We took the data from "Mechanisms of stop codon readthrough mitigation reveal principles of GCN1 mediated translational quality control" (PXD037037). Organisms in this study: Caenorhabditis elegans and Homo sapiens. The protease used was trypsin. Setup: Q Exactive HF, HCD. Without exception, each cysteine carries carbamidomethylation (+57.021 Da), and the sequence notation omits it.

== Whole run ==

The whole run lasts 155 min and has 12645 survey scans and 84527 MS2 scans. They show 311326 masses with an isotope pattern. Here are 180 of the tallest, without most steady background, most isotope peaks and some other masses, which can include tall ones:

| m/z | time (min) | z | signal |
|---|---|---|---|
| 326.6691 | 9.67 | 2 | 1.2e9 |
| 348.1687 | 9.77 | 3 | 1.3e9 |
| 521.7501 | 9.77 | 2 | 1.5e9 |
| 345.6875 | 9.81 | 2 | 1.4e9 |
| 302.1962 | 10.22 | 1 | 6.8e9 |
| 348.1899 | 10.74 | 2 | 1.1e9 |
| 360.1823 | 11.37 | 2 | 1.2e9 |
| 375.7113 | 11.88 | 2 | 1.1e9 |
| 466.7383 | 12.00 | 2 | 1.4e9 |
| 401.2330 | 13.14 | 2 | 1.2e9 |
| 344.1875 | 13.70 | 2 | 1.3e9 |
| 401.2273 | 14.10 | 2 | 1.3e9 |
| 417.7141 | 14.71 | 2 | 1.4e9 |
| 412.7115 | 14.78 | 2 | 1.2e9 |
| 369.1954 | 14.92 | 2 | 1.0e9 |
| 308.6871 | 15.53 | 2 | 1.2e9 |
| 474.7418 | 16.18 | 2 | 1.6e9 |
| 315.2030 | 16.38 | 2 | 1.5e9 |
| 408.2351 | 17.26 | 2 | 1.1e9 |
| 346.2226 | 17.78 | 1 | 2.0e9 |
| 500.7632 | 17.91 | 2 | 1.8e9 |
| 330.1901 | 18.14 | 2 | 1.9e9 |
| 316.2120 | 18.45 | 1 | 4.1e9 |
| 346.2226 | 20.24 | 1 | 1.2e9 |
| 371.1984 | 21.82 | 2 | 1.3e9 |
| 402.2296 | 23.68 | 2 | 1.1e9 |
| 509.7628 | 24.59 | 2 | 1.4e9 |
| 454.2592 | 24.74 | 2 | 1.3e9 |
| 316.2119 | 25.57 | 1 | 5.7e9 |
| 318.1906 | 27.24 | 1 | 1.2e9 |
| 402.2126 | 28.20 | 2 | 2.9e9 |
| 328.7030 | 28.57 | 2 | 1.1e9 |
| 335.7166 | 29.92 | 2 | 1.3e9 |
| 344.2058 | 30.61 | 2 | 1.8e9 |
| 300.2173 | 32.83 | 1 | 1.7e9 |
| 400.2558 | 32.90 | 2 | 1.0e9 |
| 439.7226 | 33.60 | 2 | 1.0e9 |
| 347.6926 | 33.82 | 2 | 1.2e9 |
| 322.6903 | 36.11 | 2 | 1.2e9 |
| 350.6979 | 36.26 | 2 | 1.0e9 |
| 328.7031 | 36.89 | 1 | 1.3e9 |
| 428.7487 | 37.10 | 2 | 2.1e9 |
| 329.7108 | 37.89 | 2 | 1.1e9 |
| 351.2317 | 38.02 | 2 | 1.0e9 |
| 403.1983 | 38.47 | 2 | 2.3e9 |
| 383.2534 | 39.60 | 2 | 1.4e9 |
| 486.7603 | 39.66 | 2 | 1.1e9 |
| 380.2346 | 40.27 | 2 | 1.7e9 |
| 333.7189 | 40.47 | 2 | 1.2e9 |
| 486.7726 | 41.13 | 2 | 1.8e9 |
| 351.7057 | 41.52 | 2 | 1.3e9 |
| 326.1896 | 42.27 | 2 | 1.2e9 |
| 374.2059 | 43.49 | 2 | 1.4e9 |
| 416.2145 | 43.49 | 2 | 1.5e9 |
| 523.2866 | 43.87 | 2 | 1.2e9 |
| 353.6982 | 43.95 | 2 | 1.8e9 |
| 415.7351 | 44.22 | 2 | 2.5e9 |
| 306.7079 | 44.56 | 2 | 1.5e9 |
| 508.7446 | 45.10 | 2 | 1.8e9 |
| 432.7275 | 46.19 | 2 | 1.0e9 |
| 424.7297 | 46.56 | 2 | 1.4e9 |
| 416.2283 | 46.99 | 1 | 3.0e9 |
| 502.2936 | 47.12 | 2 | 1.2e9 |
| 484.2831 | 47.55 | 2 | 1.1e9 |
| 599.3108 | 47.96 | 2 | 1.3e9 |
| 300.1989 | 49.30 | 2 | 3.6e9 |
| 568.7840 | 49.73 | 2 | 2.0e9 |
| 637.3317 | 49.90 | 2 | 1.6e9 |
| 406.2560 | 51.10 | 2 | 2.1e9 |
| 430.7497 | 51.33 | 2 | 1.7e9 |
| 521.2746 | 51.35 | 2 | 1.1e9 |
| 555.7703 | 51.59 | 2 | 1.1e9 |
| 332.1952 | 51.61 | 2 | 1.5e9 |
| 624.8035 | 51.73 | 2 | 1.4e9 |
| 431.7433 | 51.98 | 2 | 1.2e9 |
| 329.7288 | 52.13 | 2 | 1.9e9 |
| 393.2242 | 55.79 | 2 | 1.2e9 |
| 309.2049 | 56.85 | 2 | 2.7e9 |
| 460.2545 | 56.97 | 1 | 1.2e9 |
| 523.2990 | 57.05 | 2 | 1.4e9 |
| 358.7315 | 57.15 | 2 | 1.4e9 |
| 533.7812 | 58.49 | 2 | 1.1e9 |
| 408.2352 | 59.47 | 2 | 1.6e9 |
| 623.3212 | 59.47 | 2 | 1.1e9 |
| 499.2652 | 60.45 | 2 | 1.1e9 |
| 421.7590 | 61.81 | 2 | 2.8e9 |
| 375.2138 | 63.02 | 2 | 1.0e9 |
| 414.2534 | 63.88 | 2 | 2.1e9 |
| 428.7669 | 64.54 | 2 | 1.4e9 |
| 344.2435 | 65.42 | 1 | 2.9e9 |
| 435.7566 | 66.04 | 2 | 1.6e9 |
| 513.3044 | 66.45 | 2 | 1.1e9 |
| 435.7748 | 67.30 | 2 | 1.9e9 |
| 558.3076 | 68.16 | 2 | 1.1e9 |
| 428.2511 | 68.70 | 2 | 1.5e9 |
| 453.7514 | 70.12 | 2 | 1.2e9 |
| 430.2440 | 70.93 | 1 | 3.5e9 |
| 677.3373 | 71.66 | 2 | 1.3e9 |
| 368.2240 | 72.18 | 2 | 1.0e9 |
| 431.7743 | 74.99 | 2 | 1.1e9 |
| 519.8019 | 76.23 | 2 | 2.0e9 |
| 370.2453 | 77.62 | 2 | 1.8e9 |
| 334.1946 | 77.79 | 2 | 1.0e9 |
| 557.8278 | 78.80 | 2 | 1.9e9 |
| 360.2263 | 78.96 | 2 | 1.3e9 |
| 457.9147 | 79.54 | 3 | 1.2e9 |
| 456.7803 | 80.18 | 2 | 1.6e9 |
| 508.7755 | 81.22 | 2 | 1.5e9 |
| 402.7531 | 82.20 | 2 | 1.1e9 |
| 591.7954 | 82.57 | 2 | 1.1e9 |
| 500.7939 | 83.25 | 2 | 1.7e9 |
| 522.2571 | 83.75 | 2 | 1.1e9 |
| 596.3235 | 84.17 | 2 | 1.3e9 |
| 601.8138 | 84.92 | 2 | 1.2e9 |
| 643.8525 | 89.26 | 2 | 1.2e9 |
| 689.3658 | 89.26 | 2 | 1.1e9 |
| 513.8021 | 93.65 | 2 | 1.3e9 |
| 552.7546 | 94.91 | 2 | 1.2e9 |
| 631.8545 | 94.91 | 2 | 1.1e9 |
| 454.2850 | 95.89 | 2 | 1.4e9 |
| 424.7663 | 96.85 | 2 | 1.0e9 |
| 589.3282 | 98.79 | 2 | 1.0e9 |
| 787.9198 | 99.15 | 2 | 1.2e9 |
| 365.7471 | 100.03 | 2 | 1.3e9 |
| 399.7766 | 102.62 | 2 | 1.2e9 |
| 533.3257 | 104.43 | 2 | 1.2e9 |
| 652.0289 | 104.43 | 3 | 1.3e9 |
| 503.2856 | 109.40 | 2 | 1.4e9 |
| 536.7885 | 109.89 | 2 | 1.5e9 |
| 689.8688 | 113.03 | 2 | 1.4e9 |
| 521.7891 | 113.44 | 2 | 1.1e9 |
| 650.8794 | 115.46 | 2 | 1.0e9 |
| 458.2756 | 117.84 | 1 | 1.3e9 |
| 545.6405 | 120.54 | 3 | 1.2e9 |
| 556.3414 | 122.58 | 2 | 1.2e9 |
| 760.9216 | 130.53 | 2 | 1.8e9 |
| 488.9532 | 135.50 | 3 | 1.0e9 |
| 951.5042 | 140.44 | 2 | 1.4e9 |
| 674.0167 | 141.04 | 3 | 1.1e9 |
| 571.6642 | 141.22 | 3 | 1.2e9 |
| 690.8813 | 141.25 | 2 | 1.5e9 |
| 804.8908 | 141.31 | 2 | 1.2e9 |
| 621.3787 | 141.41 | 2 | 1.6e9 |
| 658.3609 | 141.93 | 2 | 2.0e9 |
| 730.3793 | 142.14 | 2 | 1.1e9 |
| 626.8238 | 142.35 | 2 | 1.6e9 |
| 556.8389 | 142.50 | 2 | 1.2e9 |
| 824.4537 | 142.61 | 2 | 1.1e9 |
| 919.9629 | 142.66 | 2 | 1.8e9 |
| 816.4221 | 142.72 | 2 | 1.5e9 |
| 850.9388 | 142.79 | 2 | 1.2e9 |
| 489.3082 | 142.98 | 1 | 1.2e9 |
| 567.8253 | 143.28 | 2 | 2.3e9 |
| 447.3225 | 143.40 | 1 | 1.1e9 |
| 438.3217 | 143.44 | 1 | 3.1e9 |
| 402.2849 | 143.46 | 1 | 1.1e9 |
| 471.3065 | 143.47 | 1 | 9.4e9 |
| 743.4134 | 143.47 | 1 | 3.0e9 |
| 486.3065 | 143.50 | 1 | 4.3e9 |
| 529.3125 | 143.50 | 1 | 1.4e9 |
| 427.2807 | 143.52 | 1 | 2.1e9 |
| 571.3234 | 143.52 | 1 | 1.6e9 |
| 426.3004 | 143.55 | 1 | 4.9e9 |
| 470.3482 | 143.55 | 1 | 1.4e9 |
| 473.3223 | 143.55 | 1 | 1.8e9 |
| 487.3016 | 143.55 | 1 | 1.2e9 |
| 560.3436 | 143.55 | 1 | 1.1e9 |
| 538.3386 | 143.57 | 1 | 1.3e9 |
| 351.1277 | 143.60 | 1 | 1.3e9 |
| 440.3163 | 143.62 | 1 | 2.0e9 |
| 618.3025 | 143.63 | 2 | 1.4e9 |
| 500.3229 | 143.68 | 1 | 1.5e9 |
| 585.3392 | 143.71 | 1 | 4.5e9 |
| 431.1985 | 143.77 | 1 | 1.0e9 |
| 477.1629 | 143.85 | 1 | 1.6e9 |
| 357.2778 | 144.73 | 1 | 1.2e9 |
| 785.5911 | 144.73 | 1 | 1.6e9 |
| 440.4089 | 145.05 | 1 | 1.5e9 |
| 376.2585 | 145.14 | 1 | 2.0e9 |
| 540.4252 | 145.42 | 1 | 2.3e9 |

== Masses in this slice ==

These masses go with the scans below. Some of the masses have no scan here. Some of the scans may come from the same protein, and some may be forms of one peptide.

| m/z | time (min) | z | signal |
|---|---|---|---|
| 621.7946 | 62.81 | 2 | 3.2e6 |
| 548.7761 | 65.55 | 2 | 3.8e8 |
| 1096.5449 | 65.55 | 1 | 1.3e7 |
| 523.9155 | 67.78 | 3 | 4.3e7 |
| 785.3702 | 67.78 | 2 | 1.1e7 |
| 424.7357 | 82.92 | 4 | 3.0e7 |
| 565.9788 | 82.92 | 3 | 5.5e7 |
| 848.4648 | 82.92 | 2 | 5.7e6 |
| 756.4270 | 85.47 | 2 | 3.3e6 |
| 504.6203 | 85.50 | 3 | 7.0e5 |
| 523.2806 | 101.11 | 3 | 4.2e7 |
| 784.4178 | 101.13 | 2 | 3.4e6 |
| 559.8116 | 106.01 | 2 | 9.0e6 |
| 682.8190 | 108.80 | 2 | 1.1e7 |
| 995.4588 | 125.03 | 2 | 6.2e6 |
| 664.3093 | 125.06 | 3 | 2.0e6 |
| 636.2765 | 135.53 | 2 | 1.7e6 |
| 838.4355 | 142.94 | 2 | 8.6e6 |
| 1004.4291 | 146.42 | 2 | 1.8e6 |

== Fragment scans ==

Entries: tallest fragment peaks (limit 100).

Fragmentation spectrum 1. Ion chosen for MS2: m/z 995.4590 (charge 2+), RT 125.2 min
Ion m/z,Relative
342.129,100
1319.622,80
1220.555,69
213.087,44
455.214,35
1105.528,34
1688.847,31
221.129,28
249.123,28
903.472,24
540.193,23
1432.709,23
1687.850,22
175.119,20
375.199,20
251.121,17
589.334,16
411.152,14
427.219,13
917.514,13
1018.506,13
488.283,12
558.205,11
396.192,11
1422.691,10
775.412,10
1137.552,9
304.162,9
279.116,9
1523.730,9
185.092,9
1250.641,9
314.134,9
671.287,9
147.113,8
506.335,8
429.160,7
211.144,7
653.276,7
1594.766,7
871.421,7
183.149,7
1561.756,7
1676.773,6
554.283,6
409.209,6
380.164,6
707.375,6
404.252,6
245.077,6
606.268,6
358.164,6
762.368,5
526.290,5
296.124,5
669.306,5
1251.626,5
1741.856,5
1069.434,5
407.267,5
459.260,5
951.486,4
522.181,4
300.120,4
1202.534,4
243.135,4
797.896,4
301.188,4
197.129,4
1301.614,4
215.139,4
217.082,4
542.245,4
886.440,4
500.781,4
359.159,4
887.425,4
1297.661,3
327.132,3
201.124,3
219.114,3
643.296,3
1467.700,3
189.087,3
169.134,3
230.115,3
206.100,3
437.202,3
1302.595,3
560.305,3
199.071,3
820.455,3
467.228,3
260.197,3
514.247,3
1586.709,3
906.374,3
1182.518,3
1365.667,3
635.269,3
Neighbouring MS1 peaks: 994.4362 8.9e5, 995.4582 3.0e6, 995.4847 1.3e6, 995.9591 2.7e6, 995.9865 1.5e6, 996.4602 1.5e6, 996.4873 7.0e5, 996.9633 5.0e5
Possible identities:
* ESPDEIVDSDQWTLAER, firm, 99%
Source protein: NADH dehydrogenase [ubiquinone] 1 beta subcomplex subunit 9 (C16A3.5, Q18036)
Fragment assignments: y1 (175.119), SP internal (185.092), a2 (189.087), TL-18 internal (197.129), b2-18 (199.071), PD internal (213.087), TL internal (215.139), b2 (217.082), EI internal (243.135), DE internal (245.077), b3-18 (296.124), SPD internal (300.120), y2 (304.162), b3 (314.134), PDE internal (342.129), DEI internal (358.164), y3 (375.199), b4-18 (411.152), b4 (429.160), PDEI internal (455.214), y4 (488.283), b5-18 (540.193), PDEIV internal (554.283), b5 (558.205), y5 (589.334), a6 (643.296), b6-18 (653.276), PDEIVD internal (669.306), b6 (671.287), y6 (775.412), y7-17 (886.440), y15^2 (887.425), y7 (903.472), y8 (1018.506), b10-18 (1069.434), y9 (1105.528), y10 (1220.555), y11-18 (1301.614), y11-17 (1302.595), y11 (1319.622), y12 (1432.709), y13 (1561.756), y14 (1676.773)

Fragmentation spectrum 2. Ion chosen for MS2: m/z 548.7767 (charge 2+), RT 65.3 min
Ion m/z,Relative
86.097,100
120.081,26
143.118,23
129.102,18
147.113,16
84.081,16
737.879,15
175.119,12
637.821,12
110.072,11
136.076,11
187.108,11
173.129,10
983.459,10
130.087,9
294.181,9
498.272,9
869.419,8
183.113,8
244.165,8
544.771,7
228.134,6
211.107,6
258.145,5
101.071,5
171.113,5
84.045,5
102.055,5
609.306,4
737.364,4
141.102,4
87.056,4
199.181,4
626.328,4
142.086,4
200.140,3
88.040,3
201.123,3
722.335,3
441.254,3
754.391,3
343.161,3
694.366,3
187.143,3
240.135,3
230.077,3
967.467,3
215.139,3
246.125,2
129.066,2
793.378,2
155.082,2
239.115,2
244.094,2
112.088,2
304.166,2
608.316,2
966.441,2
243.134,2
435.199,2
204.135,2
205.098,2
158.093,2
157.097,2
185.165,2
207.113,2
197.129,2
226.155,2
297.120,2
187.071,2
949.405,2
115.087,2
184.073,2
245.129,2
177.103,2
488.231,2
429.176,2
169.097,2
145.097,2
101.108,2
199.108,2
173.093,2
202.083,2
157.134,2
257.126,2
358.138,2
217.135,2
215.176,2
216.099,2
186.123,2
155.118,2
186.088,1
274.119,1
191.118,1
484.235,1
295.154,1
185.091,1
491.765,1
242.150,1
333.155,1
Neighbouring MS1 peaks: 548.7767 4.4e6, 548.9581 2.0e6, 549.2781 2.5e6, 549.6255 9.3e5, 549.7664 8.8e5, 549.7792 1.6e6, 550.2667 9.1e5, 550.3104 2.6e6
Possible identities:
* INDQQGFFK, firm, 99%
Source protein: Cytochrome c oxidase subunit 4 (CELE_F36A2.7, P90860)
Fragment assignments: imm Q-17 (84.045), imm K-17 (84.081), imm L/I (86.097), imm N (87.056), imm D (88.040), imm Q (101.071), imm K (101.108), imm F (120.081), y1-18 (129.102), y1-17 (130.087), y1 (147.113), QG-28 internal (158.093), GF-28 internal (177.103), QG internal (186.088), a2 (200.140), ND-28 internal (202.083), GF internal (205.098), b2-17 (211.107), DQ-28 internal (216.099), b2 (228.134), ND internal (230.077), DQ internal (244.094), QQ internal (257.126), y2 (294.181), QGF internal (333.155), b3 (343.161), NDQ internal (358.138), DQQG internal (429.176), y3 (441.254), y4 (498.272), y5-17 (609.306), y5 (626.328), y6-17 (737.364), y6 (754.391), y7 (869.419), y8-17 (966.441), y8 (983.459)

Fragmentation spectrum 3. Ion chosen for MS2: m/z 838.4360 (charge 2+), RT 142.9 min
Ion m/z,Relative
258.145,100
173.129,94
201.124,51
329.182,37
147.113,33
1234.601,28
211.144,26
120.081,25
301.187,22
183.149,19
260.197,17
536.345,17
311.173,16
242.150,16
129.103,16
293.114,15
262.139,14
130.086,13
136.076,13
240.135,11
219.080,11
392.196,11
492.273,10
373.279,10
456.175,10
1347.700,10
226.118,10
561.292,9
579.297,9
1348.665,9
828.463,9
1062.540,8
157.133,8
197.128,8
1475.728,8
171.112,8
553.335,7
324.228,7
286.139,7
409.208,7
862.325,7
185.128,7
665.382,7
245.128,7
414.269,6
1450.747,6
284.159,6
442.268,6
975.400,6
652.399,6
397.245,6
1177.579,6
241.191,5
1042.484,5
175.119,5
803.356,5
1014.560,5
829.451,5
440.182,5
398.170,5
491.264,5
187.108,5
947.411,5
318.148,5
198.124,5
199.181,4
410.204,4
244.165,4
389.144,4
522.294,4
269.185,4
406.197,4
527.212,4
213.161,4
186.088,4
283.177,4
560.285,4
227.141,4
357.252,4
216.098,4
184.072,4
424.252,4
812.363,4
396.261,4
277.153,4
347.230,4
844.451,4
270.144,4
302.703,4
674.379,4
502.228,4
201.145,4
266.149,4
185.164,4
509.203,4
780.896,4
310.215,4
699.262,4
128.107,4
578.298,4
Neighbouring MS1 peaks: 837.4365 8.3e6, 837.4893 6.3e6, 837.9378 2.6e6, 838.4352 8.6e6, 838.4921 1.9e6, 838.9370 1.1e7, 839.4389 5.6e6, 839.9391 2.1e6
Possible identities:
* SLGALGDSFYEYLIK, firm, 99%
Source protein: Mannosyl-oligosaccharide 1,2-alpha-mannosidase mans-2 (mans-2, Q18788)
Fragment assignments: imm F (120.081), y1-18 (129.103), y1-17 (130.086), imm Y (136.076), y1 (147.113), AL-28 internal (157.133), LG internal (171.112), a2 (173.129), AL internal (185.128), b2 (201.124), b3-18 (240.135), LGA internal (242.150), b3 (258.145), y2 (260.197), YL internal (277.153), LGD internal (286.139), YE internal (293.114), a4 (301.187), b4-18 (311.173), b4 (329.182), y3 (373.279), SFY internal (398.170), EYL internal (406.197), a5 (414.269), b5-18 (424.252), FYE internal (440.182), b5 (442.268), YEY internal (456.175), SFYE internal (527.212), y4 (536.345), y5 (665.382), y8 (1062.540), y9 (1177.579), y10 (1234.601), y11 (1347.700), y13 (1475.728)

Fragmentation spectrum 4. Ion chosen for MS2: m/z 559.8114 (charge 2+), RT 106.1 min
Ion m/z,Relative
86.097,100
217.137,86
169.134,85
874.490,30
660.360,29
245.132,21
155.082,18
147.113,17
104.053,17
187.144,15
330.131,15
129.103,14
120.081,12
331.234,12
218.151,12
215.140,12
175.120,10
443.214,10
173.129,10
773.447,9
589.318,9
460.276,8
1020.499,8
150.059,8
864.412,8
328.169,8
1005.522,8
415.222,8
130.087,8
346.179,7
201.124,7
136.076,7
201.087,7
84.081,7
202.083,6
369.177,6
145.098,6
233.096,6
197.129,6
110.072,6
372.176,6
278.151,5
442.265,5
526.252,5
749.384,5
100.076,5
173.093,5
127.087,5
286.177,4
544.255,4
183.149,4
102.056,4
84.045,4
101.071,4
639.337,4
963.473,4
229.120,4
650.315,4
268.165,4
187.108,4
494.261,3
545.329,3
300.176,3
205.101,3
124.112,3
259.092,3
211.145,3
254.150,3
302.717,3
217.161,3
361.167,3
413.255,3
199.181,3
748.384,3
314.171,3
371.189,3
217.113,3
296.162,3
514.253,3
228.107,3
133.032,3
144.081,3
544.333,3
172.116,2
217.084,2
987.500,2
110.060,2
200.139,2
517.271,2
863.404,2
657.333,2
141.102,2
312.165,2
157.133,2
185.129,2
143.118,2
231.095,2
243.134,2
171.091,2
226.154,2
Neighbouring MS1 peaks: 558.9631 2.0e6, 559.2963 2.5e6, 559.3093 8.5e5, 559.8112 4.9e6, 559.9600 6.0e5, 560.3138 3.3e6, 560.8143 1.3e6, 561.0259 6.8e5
Possible identities:
* IMTLAEELAK, firm, 99%
Source protein: Mannosyl-oligosaccharide 1,2-alpha-mannosidase mans-2 (mans-2, Q18788)
Fragment assignments: imm E-18 (84.045), imm K-17 (84.081), imm L/I (86.097), imm E (102.056), imm M (104.053), y1-18 (129.103), y1-17 (130.087), y1 (147.113), LA-28 internal (157.133), AE-28 internal (173.093), LA internal (185.129), TL-28 internal (187.144), TL-18 internal (197.129), y2-18 (200.139), AE internal (201.087), y2-17 (201.124), MT-28 internal (205.101), TL internal (215.140), a2 (217.137), y2 (218.151), EE-28 internal (231.095), MT internal (233.096), EL internal (243.134), b2 (245.132), EE internal (259.092), TLA-18 internal (268.165), TLA internal (286.177), LAE-18 internal (296.162), LAE internal (314.171), b3-18 (328.169), AEE internal (330.131), y3 (331.234), b3 (346.179), EEL internal (372.176), TLAE internal (415.222), y4-18 (442.265), LAEE internal (443.214), y4 (460.276), y9-18^2 (494.261), y5 (589.318), y6 (660.360), y7 (773.447), y8 (874.490), y9 (1005.522)

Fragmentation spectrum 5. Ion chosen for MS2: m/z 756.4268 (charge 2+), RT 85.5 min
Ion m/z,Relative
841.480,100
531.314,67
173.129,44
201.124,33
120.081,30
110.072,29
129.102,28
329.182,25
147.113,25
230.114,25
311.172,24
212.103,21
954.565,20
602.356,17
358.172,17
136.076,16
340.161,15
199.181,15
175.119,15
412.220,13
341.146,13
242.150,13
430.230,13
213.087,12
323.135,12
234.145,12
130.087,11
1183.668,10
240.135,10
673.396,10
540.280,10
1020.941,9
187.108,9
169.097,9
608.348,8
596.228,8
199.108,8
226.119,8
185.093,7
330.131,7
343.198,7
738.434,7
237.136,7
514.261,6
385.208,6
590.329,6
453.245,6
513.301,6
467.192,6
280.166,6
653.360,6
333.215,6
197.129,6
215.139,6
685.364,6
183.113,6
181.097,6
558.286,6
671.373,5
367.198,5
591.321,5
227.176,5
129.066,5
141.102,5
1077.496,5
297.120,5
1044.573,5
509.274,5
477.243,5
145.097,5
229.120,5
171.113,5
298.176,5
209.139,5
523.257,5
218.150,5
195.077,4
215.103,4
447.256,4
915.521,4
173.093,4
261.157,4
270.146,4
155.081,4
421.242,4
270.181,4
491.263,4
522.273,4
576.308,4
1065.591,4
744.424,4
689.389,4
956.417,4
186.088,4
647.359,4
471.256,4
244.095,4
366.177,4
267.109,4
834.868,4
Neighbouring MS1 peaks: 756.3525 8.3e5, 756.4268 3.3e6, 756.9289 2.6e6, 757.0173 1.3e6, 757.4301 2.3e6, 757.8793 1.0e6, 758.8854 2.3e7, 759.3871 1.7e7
Possible identities:
* SIQTQLPAAAPTVSK, firm, 99%
Source protein: NADH dehydrogenase [ubiquinone] 1 beta subcomplex subunit 9 (C16A3.5, Q18036)
Fragment assignments: y1-18 (129.102), y1-17 (130.087), PA-28 internal (141.102), y1 (147.113), PA internal (169.097), PT-28 internal (171.113), a2 (173.129), PT-18 internal (181.097), b2-18 (183.113), VS internal (187.108), PT internal (199.108), b2 (201.124), QT-18 internal (212.103), QT internal (230.114), y2 (234.145), PAA internal (240.135), IQ internal (242.150), APT internal (270.146), PTV-18 internal (280.166), PTV internal (298.176), b3-18 (311.172), b3 (329.182), y3 (333.215), QTQ-18 internal (340.161), IQT internal (343.198), QTQ internal (358.172), PTVS internal (385.208), b4-18 (412.220), y9^2 (421.242), b4 (430.230), IQTQ internal (471.256), PAAAPT internal (509.274), y5-18 (513.301), y5 (531.314), b5-18 (540.280), b5 (558.286), y6 (602.356), y13-18^2 (647.359), b6-18 (653.360), b6 (671.373), y7 (673.396), y8 (744.424), y9 (841.480), y10 (954.565), y11-17 (1065.591), y12 (1183.668)

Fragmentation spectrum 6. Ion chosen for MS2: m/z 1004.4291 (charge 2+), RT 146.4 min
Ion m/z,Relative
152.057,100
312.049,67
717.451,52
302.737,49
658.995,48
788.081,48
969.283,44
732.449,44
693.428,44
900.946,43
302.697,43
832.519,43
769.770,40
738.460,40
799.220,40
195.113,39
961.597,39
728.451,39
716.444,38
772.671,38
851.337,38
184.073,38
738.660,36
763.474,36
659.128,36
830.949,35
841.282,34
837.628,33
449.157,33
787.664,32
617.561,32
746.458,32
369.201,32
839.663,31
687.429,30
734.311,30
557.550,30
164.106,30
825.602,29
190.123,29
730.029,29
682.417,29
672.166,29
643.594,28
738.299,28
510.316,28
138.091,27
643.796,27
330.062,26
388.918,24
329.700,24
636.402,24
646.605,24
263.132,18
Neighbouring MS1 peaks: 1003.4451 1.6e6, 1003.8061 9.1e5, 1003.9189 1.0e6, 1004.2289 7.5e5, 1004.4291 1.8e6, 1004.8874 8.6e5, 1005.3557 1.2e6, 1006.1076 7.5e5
Possible identities:
* KEDMFKDNFDEMDTSR, tentative, 60%
Source protein: Tubulin gamma-1 chain (TUBG1, P23258, Homo sapiens), if the peptide is right
Fragment assignments: y6 (738.299)

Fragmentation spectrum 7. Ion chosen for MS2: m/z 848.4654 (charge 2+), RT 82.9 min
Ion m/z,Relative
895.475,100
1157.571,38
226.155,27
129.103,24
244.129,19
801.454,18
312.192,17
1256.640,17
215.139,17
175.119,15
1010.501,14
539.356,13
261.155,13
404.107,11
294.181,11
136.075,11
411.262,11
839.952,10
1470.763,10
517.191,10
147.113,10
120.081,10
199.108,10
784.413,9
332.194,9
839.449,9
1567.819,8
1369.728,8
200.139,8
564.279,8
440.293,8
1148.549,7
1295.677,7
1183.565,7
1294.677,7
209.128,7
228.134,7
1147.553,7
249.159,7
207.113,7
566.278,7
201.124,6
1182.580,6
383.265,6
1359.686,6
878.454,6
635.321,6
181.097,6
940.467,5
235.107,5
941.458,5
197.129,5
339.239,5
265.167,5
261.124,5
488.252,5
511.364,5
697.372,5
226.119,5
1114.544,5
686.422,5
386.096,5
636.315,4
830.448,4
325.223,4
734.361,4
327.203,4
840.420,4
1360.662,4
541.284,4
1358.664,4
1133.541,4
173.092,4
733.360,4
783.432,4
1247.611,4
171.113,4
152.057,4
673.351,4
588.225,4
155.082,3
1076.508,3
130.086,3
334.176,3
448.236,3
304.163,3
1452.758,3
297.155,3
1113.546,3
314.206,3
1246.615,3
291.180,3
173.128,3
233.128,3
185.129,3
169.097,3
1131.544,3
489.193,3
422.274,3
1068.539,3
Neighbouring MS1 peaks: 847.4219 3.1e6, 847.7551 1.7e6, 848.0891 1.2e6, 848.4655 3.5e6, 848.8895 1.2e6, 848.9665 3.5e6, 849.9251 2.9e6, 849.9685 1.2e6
Possible identities:
* KPTLVFDPTGVTHQR, firm, 99%
Source protein: Cytochrome c oxidase subunit 4 (CELE_F36A2.7, P90860)
Fragment assignments: imm F (120.081), PT-28 internal (171.113), VT-28 internal (173.128), y1 (175.119), PT-18 internal (181.097), TL-18 internal (197.129), PT internal (199.108), VT internal (201.124), b2-17 (209.128), TL internal (215.139), b2 (226.155), PTL-18 internal (294.181), PTL internal (312.192), TLV internal (314.206), b3 (327.203), PTLV internal (411.262), b4-18 (422.274), y8^2 (448.236), a5 (511.364), b5 (539.356), y4 (541.284), PTLVFD internal (673.351), b6 (686.422), y6 (697.372), b7-18 (783.432), y14^2 (784.413), b7 (801.454), precursor-18^2 (839.449), precursor-17^2 (839.952), y8-17 (878.454), y8 (895.475), y9 (1010.501), y10 (1157.571), y11 (1256.640), y12 (1369.728), y13-18 (1452.758), y13 (1470.763), y14 (1567.819)

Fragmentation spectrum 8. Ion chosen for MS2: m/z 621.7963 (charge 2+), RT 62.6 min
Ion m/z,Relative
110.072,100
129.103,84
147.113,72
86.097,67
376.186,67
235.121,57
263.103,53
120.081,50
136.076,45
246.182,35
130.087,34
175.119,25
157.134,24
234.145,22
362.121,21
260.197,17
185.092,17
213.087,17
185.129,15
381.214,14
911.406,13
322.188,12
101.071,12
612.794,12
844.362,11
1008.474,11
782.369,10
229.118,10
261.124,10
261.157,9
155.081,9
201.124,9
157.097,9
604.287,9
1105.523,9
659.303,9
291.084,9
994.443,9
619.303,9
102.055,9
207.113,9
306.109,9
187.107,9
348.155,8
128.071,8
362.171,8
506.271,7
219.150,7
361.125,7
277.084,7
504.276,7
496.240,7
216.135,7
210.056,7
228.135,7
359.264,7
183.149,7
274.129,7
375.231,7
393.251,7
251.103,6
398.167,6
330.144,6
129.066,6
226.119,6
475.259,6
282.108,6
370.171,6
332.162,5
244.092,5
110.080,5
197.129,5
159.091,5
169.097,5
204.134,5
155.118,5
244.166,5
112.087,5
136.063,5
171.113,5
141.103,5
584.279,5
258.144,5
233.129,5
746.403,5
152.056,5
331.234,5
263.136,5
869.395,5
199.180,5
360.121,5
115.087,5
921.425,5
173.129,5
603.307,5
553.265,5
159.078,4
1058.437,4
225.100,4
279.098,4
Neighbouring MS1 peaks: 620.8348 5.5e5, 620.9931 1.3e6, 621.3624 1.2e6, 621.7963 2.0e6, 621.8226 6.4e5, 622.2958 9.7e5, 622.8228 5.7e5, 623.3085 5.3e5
Possible identities:
* HPSYVYDFSK, firm, 99%
Source protein: Beta-1,3-galactosyltransferase sqv-2 (sqv-2, Q9N491)
Fragment assignments: imm H (110.072), imm F (120.081), y1-18 (129.103), y1-17 (130.087), imm Y (136.076), y1 (147.113), y2-18 (216.135), y2 (234.145), b2 (235.121), PSY-18 internal (330.144), PSY internal (348.155), y3 (381.214), y4 (496.240), y9^2 (553.265), b5 (584.279), precursor-18^2 (612.794), y5 (659.303), b7-18 (844.362), y8 (1008.474), y9 (1105.523)

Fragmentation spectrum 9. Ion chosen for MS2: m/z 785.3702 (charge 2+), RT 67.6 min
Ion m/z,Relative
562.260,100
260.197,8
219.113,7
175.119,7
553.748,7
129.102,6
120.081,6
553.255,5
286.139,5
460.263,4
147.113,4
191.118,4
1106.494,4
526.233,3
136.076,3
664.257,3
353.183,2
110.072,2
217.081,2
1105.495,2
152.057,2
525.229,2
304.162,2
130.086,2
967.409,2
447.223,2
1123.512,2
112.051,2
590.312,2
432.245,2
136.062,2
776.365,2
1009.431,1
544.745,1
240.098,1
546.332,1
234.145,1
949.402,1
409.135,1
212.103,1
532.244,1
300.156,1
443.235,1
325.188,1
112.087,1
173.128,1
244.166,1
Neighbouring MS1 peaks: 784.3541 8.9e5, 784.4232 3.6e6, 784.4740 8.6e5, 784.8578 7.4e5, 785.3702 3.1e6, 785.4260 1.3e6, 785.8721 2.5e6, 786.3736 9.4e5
Possible identities:
* FALDPGGSSYDRER, good, 90%
Source protein: NADH dehydrogenase [ubiquinone] 1 beta subcomplex subunit 9 (C16A3.5, Q18036)
Fragment assignments: imm R-17 (112.087), imm F (120.081), imm Y (136.076), y1 (175.119), a2 (191.118), PGG internal (212.103), b2 (219.113), ALD internal (300.156), y2 (304.162), y3-17 (443.235), b4 (447.223), y3 (460.263), y10-18^2 (553.255), y10-17^2 (553.748), y10^2 (562.260), precursor-18^2 (776.365), y9-17 (1009.431), y10-18 (1105.495), y10-17 (1106.494), y10 (1123.512)

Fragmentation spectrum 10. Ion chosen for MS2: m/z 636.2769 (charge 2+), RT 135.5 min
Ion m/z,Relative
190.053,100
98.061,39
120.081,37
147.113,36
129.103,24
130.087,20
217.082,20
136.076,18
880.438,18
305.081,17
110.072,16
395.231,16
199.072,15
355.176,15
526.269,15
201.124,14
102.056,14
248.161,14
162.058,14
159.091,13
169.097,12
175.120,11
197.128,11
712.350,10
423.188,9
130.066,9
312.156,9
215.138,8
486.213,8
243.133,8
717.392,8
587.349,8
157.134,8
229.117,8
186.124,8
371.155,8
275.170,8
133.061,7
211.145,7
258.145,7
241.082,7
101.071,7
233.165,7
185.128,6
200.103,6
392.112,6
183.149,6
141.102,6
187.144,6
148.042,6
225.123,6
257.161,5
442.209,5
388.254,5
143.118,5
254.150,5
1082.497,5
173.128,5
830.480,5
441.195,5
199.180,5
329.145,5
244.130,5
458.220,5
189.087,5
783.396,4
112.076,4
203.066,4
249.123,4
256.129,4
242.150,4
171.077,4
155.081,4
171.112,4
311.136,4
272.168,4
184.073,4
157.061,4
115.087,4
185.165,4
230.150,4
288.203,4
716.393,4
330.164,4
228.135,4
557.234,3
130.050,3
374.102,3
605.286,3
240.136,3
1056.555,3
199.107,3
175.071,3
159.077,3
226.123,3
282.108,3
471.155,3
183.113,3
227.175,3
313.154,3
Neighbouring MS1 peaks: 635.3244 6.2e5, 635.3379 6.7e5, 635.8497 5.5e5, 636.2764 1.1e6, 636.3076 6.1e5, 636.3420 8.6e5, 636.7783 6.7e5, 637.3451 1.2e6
Possible identities:
* [Acetyl]-M[Oxidation]DSPAWMFTK, firm, 99%
Source protein: NADH dehydrogenase [ubiquinone] 1 beta subcomplex subunit 9 (C16A3.5, Q18036)
Fragment assignments: imm F (120.081), y1-18 (129.103), y1-17 (130.087), y1 (147.113), imm W (159.091), a1 (162.058), b1 (190.053), y2-18 (230.150), b2-64 (241.082), y2 (248.161), SPA internal (256.129), b2 (305.081), PAW internal (355.176), DSPA internal (371.155), b3-18 (374.102), b3 (392.112), y3 (395.231), SPAW internal (442.209), b4-18 (471.155), PAWM internal (486.213), y4 (526.269), y5 (712.350), y7 (880.438), y9 (1082.497)

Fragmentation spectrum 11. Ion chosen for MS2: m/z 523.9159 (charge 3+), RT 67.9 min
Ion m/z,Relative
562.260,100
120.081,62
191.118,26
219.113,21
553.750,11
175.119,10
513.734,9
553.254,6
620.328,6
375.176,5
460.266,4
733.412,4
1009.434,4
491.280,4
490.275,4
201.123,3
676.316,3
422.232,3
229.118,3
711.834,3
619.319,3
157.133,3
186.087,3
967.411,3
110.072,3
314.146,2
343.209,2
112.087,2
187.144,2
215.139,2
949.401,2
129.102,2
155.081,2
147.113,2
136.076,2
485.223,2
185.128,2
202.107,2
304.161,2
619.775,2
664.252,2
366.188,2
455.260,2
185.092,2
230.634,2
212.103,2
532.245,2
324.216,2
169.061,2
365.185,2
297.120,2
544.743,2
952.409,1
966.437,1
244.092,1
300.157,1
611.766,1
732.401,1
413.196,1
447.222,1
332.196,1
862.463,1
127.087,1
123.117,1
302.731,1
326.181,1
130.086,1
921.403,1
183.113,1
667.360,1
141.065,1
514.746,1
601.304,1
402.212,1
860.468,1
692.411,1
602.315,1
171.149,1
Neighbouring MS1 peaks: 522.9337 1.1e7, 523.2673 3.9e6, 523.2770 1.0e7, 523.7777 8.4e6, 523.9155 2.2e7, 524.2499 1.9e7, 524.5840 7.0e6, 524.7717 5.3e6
Same neutral mass as scan 9, at another charge and at about the same time. Shared peaks include scan 9's b2, b4, y1, y2, y3 and y10^2.
Possible identities:
* FALDPGGSSYDRER, firm, 99%
Source protein: NADH dehydrogenase [ubiquinone] 1 beta subcomplex subunit 9 (C16A3.5, Q18036)
Fragment assignments: imm R-17 (112.087), imm F (120.081), PG-28 internal (127.087), imm Y (136.076), PG internal (155.081), AL-28 internal (157.133), y1 (175.119), AL internal (185.128), a2 (191.118), LD-28 internal (201.123), PGG internal (212.103), b2 (219.113), LD internal (229.118), y3^2 (230.634), ALD internal (300.157), y2 (304.161), b3 (332.196), y6^2 (413.196), b4 (447.222), y3 (460.266), y8^2 (485.223), y9^2 (513.734), y10-18^2 (553.254), y10-17^2 (553.750), y10^2 (562.260), b6 (601.304), y11^2 (619.775), y12^2 (676.316), y13^2 (711.834), y8-17 (952.409), y9-17 (1009.434)

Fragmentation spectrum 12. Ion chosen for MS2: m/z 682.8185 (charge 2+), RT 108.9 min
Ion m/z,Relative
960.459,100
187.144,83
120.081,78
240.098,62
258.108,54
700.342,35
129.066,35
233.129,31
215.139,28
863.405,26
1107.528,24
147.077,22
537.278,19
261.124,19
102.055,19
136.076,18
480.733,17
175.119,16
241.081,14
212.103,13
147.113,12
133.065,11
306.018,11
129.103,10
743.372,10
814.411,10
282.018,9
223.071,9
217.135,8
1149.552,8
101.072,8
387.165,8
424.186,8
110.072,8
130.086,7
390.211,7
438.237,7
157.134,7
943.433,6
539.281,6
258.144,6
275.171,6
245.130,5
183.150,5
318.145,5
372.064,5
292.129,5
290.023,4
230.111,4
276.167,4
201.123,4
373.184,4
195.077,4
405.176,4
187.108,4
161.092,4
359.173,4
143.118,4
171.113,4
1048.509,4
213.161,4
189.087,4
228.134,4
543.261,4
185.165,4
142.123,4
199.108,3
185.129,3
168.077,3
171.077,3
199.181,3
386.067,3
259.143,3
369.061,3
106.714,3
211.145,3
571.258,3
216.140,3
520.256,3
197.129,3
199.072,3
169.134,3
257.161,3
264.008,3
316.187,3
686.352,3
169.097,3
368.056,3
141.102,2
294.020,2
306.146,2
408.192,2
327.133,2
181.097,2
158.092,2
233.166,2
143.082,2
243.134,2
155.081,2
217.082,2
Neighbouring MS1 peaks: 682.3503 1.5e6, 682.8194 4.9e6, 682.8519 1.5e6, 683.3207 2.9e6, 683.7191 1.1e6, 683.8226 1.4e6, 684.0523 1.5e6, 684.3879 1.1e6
Possible identities:
* EQFPYYFNTR, firm, 99%
Source protein: NADH dehydrogenase [ubiquinone] 1 beta subcomplex subunit 9 (C16A3.5, Q18036)
Fragment assignments: imm Q (101.072), a1 (102.055), imm F (120.081), imm Y (136.076), y1-17 (158.092), y1 (175.119), FP-28 internal (217.135), a2 (230.111), PY-28 internal (233.129), b2-18 (240.098), b2-17 (241.081), FP internal (245.130), b2 (258.108), y2-17 (259.143), PY internal (261.124), y2 (276.167), YY internal (327.133), y3-17 (373.184), b3-18 (387.165), y3 (390.211), b3 (405.176), FPY internal (408.192), PYY internal (424.186), y7^2 (480.733), y4-17 (520.256), y4 (537.278), FPYY internal (571.258), y5 (700.342), y6 (863.405), y7-17 (943.433), y7 (960.459), y8 (1107.528)

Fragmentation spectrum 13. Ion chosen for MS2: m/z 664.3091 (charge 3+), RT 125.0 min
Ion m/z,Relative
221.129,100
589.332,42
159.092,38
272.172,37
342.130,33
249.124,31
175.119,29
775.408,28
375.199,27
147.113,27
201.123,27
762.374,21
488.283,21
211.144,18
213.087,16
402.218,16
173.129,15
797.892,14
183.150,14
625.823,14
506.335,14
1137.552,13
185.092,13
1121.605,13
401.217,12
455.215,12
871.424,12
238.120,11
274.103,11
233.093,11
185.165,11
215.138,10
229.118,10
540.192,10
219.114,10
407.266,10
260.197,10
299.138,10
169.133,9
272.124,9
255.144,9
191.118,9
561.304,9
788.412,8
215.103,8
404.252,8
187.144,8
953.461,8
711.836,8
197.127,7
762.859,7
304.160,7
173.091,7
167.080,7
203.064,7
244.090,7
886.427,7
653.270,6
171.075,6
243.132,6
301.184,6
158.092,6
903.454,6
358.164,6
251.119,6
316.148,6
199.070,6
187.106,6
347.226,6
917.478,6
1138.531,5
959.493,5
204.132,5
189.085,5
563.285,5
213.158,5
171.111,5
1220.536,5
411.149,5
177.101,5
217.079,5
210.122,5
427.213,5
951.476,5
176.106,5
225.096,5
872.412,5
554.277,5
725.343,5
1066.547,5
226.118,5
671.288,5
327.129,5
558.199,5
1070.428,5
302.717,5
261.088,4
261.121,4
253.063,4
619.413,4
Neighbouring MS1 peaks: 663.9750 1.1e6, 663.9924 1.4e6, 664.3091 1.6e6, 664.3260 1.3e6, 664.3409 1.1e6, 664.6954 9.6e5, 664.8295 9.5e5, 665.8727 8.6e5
Possible identities:
* ESPDEIVDSDQWTLAER isolated at M+1, firm, 99%
Source protein: NADH dehydrogenase [ubiquinone] 1 beta subcomplex subunit 9 (C16A3.5, Q18036)
Fragment assignments: y1-17 (158.092), imm W (159.092), y1 (175.119), a2 (189.085), b2-18 (199.070), b2 (217.079), y2 (304.160), PDE internal (342.130), y3 (375.199), WTL internal (401.217), b4-18 (411.149), PDEI internal (455.215), y4 (488.283), b5-18 (540.192), PDEIV internal (554.277), b5 (558.199), y5 (589.332), b6-18 (653.270), b6 (671.288), y6 (775.408), y7-17 (886.427), y7 (903.454), y10 (1220.536)

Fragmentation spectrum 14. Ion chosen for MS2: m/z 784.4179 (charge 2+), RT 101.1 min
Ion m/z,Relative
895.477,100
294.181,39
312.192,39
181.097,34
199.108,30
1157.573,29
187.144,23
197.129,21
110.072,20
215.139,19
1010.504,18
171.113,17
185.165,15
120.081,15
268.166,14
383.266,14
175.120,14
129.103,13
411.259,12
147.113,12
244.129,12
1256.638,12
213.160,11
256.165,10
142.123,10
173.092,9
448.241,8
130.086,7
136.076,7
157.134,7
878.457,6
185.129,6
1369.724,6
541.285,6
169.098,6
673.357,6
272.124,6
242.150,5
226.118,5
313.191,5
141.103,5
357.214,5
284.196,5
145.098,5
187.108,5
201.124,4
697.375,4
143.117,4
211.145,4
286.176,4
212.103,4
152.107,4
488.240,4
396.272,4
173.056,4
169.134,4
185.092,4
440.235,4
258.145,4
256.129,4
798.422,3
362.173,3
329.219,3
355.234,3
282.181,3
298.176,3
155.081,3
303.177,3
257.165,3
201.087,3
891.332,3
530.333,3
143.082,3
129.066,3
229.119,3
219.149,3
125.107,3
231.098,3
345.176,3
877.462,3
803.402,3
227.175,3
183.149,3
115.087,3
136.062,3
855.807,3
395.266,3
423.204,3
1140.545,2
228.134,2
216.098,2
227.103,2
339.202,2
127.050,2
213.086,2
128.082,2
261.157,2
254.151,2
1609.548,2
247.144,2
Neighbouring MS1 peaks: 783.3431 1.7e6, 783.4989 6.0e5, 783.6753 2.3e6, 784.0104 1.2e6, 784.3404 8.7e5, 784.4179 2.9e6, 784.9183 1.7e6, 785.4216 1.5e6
Relative to scan 7, the neutral mass is about 128.10 Da lighter. Shared peaks include scan 7's y4, y6, y8, y8^2, y9, y10, y11 and y12. Shifted by that mass: that scan's b3 to 199.108 (b2 here), b5 to 411.259 (b4 here), b7 to 673.357 (b6 here).
Possible identities:
* PTLVFDPTGVTHQR, firm, 99%
Source protein: Cytochrome c oxidase subunit 4 (CELE_F36A2.7, P90860)
Fragment assignments: imm H (110.072), imm F (120.081), a2 (171.113), y1 (175.120), b2-18 (181.097), DP-28 internal (185.092), LV-28 internal (185.165), TL-28 internal (187.144), TL-18 internal (197.129), b2 (199.108), VT internal (201.124), DP internal (213.086), LV internal (213.160), TL internal (215.139), VF-28 internal (219.149), VF internal (247.144), PTG internal (256.129), TGV internal (258.145), a3 (284.196), b3-18 (294.181), y2 (303.177), b3 (312.192), VFD internal (362.173), a4 (383.266), b4 (411.259), y3 (440.235), y8^2 (448.241), y4 (541.285), b6 (673.357), y6 (697.375), y7 (798.422), y8-18 (877.462), y8-17 (878.457), y8 (895.477), y9 (1010.504), y10-17 (1140.545), y10 (1157.573), y11 (1256.638), y12 (1369.724)

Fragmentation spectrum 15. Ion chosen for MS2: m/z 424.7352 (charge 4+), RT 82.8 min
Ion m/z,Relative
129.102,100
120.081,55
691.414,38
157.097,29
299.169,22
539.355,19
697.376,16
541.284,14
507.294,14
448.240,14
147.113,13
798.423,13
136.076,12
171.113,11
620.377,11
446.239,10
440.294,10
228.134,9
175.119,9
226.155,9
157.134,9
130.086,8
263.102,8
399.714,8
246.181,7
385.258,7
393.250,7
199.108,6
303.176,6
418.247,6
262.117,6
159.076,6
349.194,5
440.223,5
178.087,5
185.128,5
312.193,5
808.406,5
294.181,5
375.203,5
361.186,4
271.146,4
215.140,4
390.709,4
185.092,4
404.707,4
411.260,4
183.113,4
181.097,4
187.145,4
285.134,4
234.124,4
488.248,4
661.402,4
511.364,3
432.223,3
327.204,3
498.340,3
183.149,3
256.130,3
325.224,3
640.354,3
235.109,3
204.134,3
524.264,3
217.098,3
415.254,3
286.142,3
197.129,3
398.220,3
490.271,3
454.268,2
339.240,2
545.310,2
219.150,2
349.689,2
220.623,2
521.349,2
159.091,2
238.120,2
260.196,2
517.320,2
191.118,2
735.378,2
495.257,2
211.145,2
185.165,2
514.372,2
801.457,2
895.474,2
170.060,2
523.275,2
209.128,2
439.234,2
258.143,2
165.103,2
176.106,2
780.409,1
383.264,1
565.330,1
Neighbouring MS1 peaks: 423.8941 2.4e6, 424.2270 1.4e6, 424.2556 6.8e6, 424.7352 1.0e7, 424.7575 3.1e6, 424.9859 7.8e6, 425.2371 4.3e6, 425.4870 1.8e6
The same neutral mass as scan 7, in a different charge state and at about the same time. Recurring here: that scan's b3, b5, b7, y1, y4, y6, y8 and y8^2.
Possible identities:
* KPTLVFDPTGVTHQR, firm, 99%
Source protein: Cytochrome c oxidase subunit 4 (CELE_F36A2.7, P90860)
Fragment assignments: imm F (120.081), y1 (175.119), y4^3 (181.097), b2-17 (209.128), y3^2 (220.623), b2 (226.155), PTG-18 internal (238.120), PTG internal (256.130), TGV internal (258.143), y4^2 (271.146), PTL-18 internal (294.181), y2 (303.176), PTL internal (312.193), b3 (327.204), y6^2 (349.194), y7-18^2 (390.709), y7^2 (399.714), PTLV internal (411.260), y8-18^2 (439.234), y8^2 (448.240), b5-18 (521.349), y14^3 (523.275), y4-17 (524.264), b5 (539.355), y4 (541.284), y5 (640.354), y6 (697.376), y7-18 (780.409), y7 (798.423), b7 (801.457), y8 (895.474)

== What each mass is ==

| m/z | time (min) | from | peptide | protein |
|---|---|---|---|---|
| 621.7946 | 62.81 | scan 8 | HPSYVYDFSK | sqv-2 |
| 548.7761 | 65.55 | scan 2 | INDQQGFFK | Cytochrome c oxidase subunit 4 (P90860) |
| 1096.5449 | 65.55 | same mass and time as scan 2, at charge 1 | INDQQGFFK | Cytochrome c oxidase subunit 4 (P90860) |
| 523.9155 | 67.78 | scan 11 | FALDPGGSSYDRER | C16A3.5 |
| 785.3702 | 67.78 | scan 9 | FALDPGGSSYDRER | C16A3.5 |
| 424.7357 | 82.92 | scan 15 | KPTLVFDPTGVTHQR | Cytochrome c oxidase subunit 4 (P90860) |
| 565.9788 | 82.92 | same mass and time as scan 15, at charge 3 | KPTLVFDPTGVTHQR | Cytochrome c oxidase subunit 4 (P90860) |
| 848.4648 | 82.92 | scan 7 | KPTLVFDPTGVTHQR | Cytochrome c oxidase subunit 4 (P90860) |
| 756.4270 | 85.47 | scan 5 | SIQTQLPAAAPTVSK | C16A3.5 |
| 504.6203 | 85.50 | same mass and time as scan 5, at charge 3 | SIQTQLPAAAPTVSK | C16A3.5 |
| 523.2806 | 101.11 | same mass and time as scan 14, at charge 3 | PTLVFDPTGVTHQR | Cytochrome c oxidase subunit 4 (P90860) |
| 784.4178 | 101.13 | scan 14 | PTLVFDPTGVTHQR | Cytochrome c oxidase subunit 4 (P90860) |
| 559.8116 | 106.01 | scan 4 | IMTLAEELAK | mans-2 |
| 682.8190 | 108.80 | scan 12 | EQFPYYFNTR | C16A3.5 |
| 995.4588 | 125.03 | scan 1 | ESPDEIVDSDQWTLAER | C16A3.5 |
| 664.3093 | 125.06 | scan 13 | ESPDEIVDSDQWTLAER isolated at M+1 | C16A3.5 |
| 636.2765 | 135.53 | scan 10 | [Acetyl]-M[Oxidation]DSPAWMFTK | C16A3.5 |
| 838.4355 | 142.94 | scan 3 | SLGALGDSFYEYLIK | mans-2 |
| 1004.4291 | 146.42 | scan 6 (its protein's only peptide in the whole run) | KEDMFKDNFDEMDTSR (uncertain) | TUBG1, if the peptide is right (rests on one peptide) |

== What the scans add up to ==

- Scans 1, 5, 9, 10, 11, 12 and 13: 5 peptides of NADH dehydrogenase [ubiquinone] 1 beta subcomplex subunit 9 (C16A3.5, Q18036). These scans cover residues 1-10, 85-125 and 149-163 of its 163 residues.
- Scans 2, 7, 14 and 15: 3 peptides of Cytochrome c oxidase subunit 4 (CELE_F36A2.7, P90860). These scans cover residues 39-47 and 132-146 of its 167 residues.
- Scans 3 and 4: 2 peptides of Mannosyl-oligosaccharide 1,2-alpha-mannosidase mans-2 (mans-2, Q18788). These scans cover residues 353-367 and 445-454 of its 590 residues.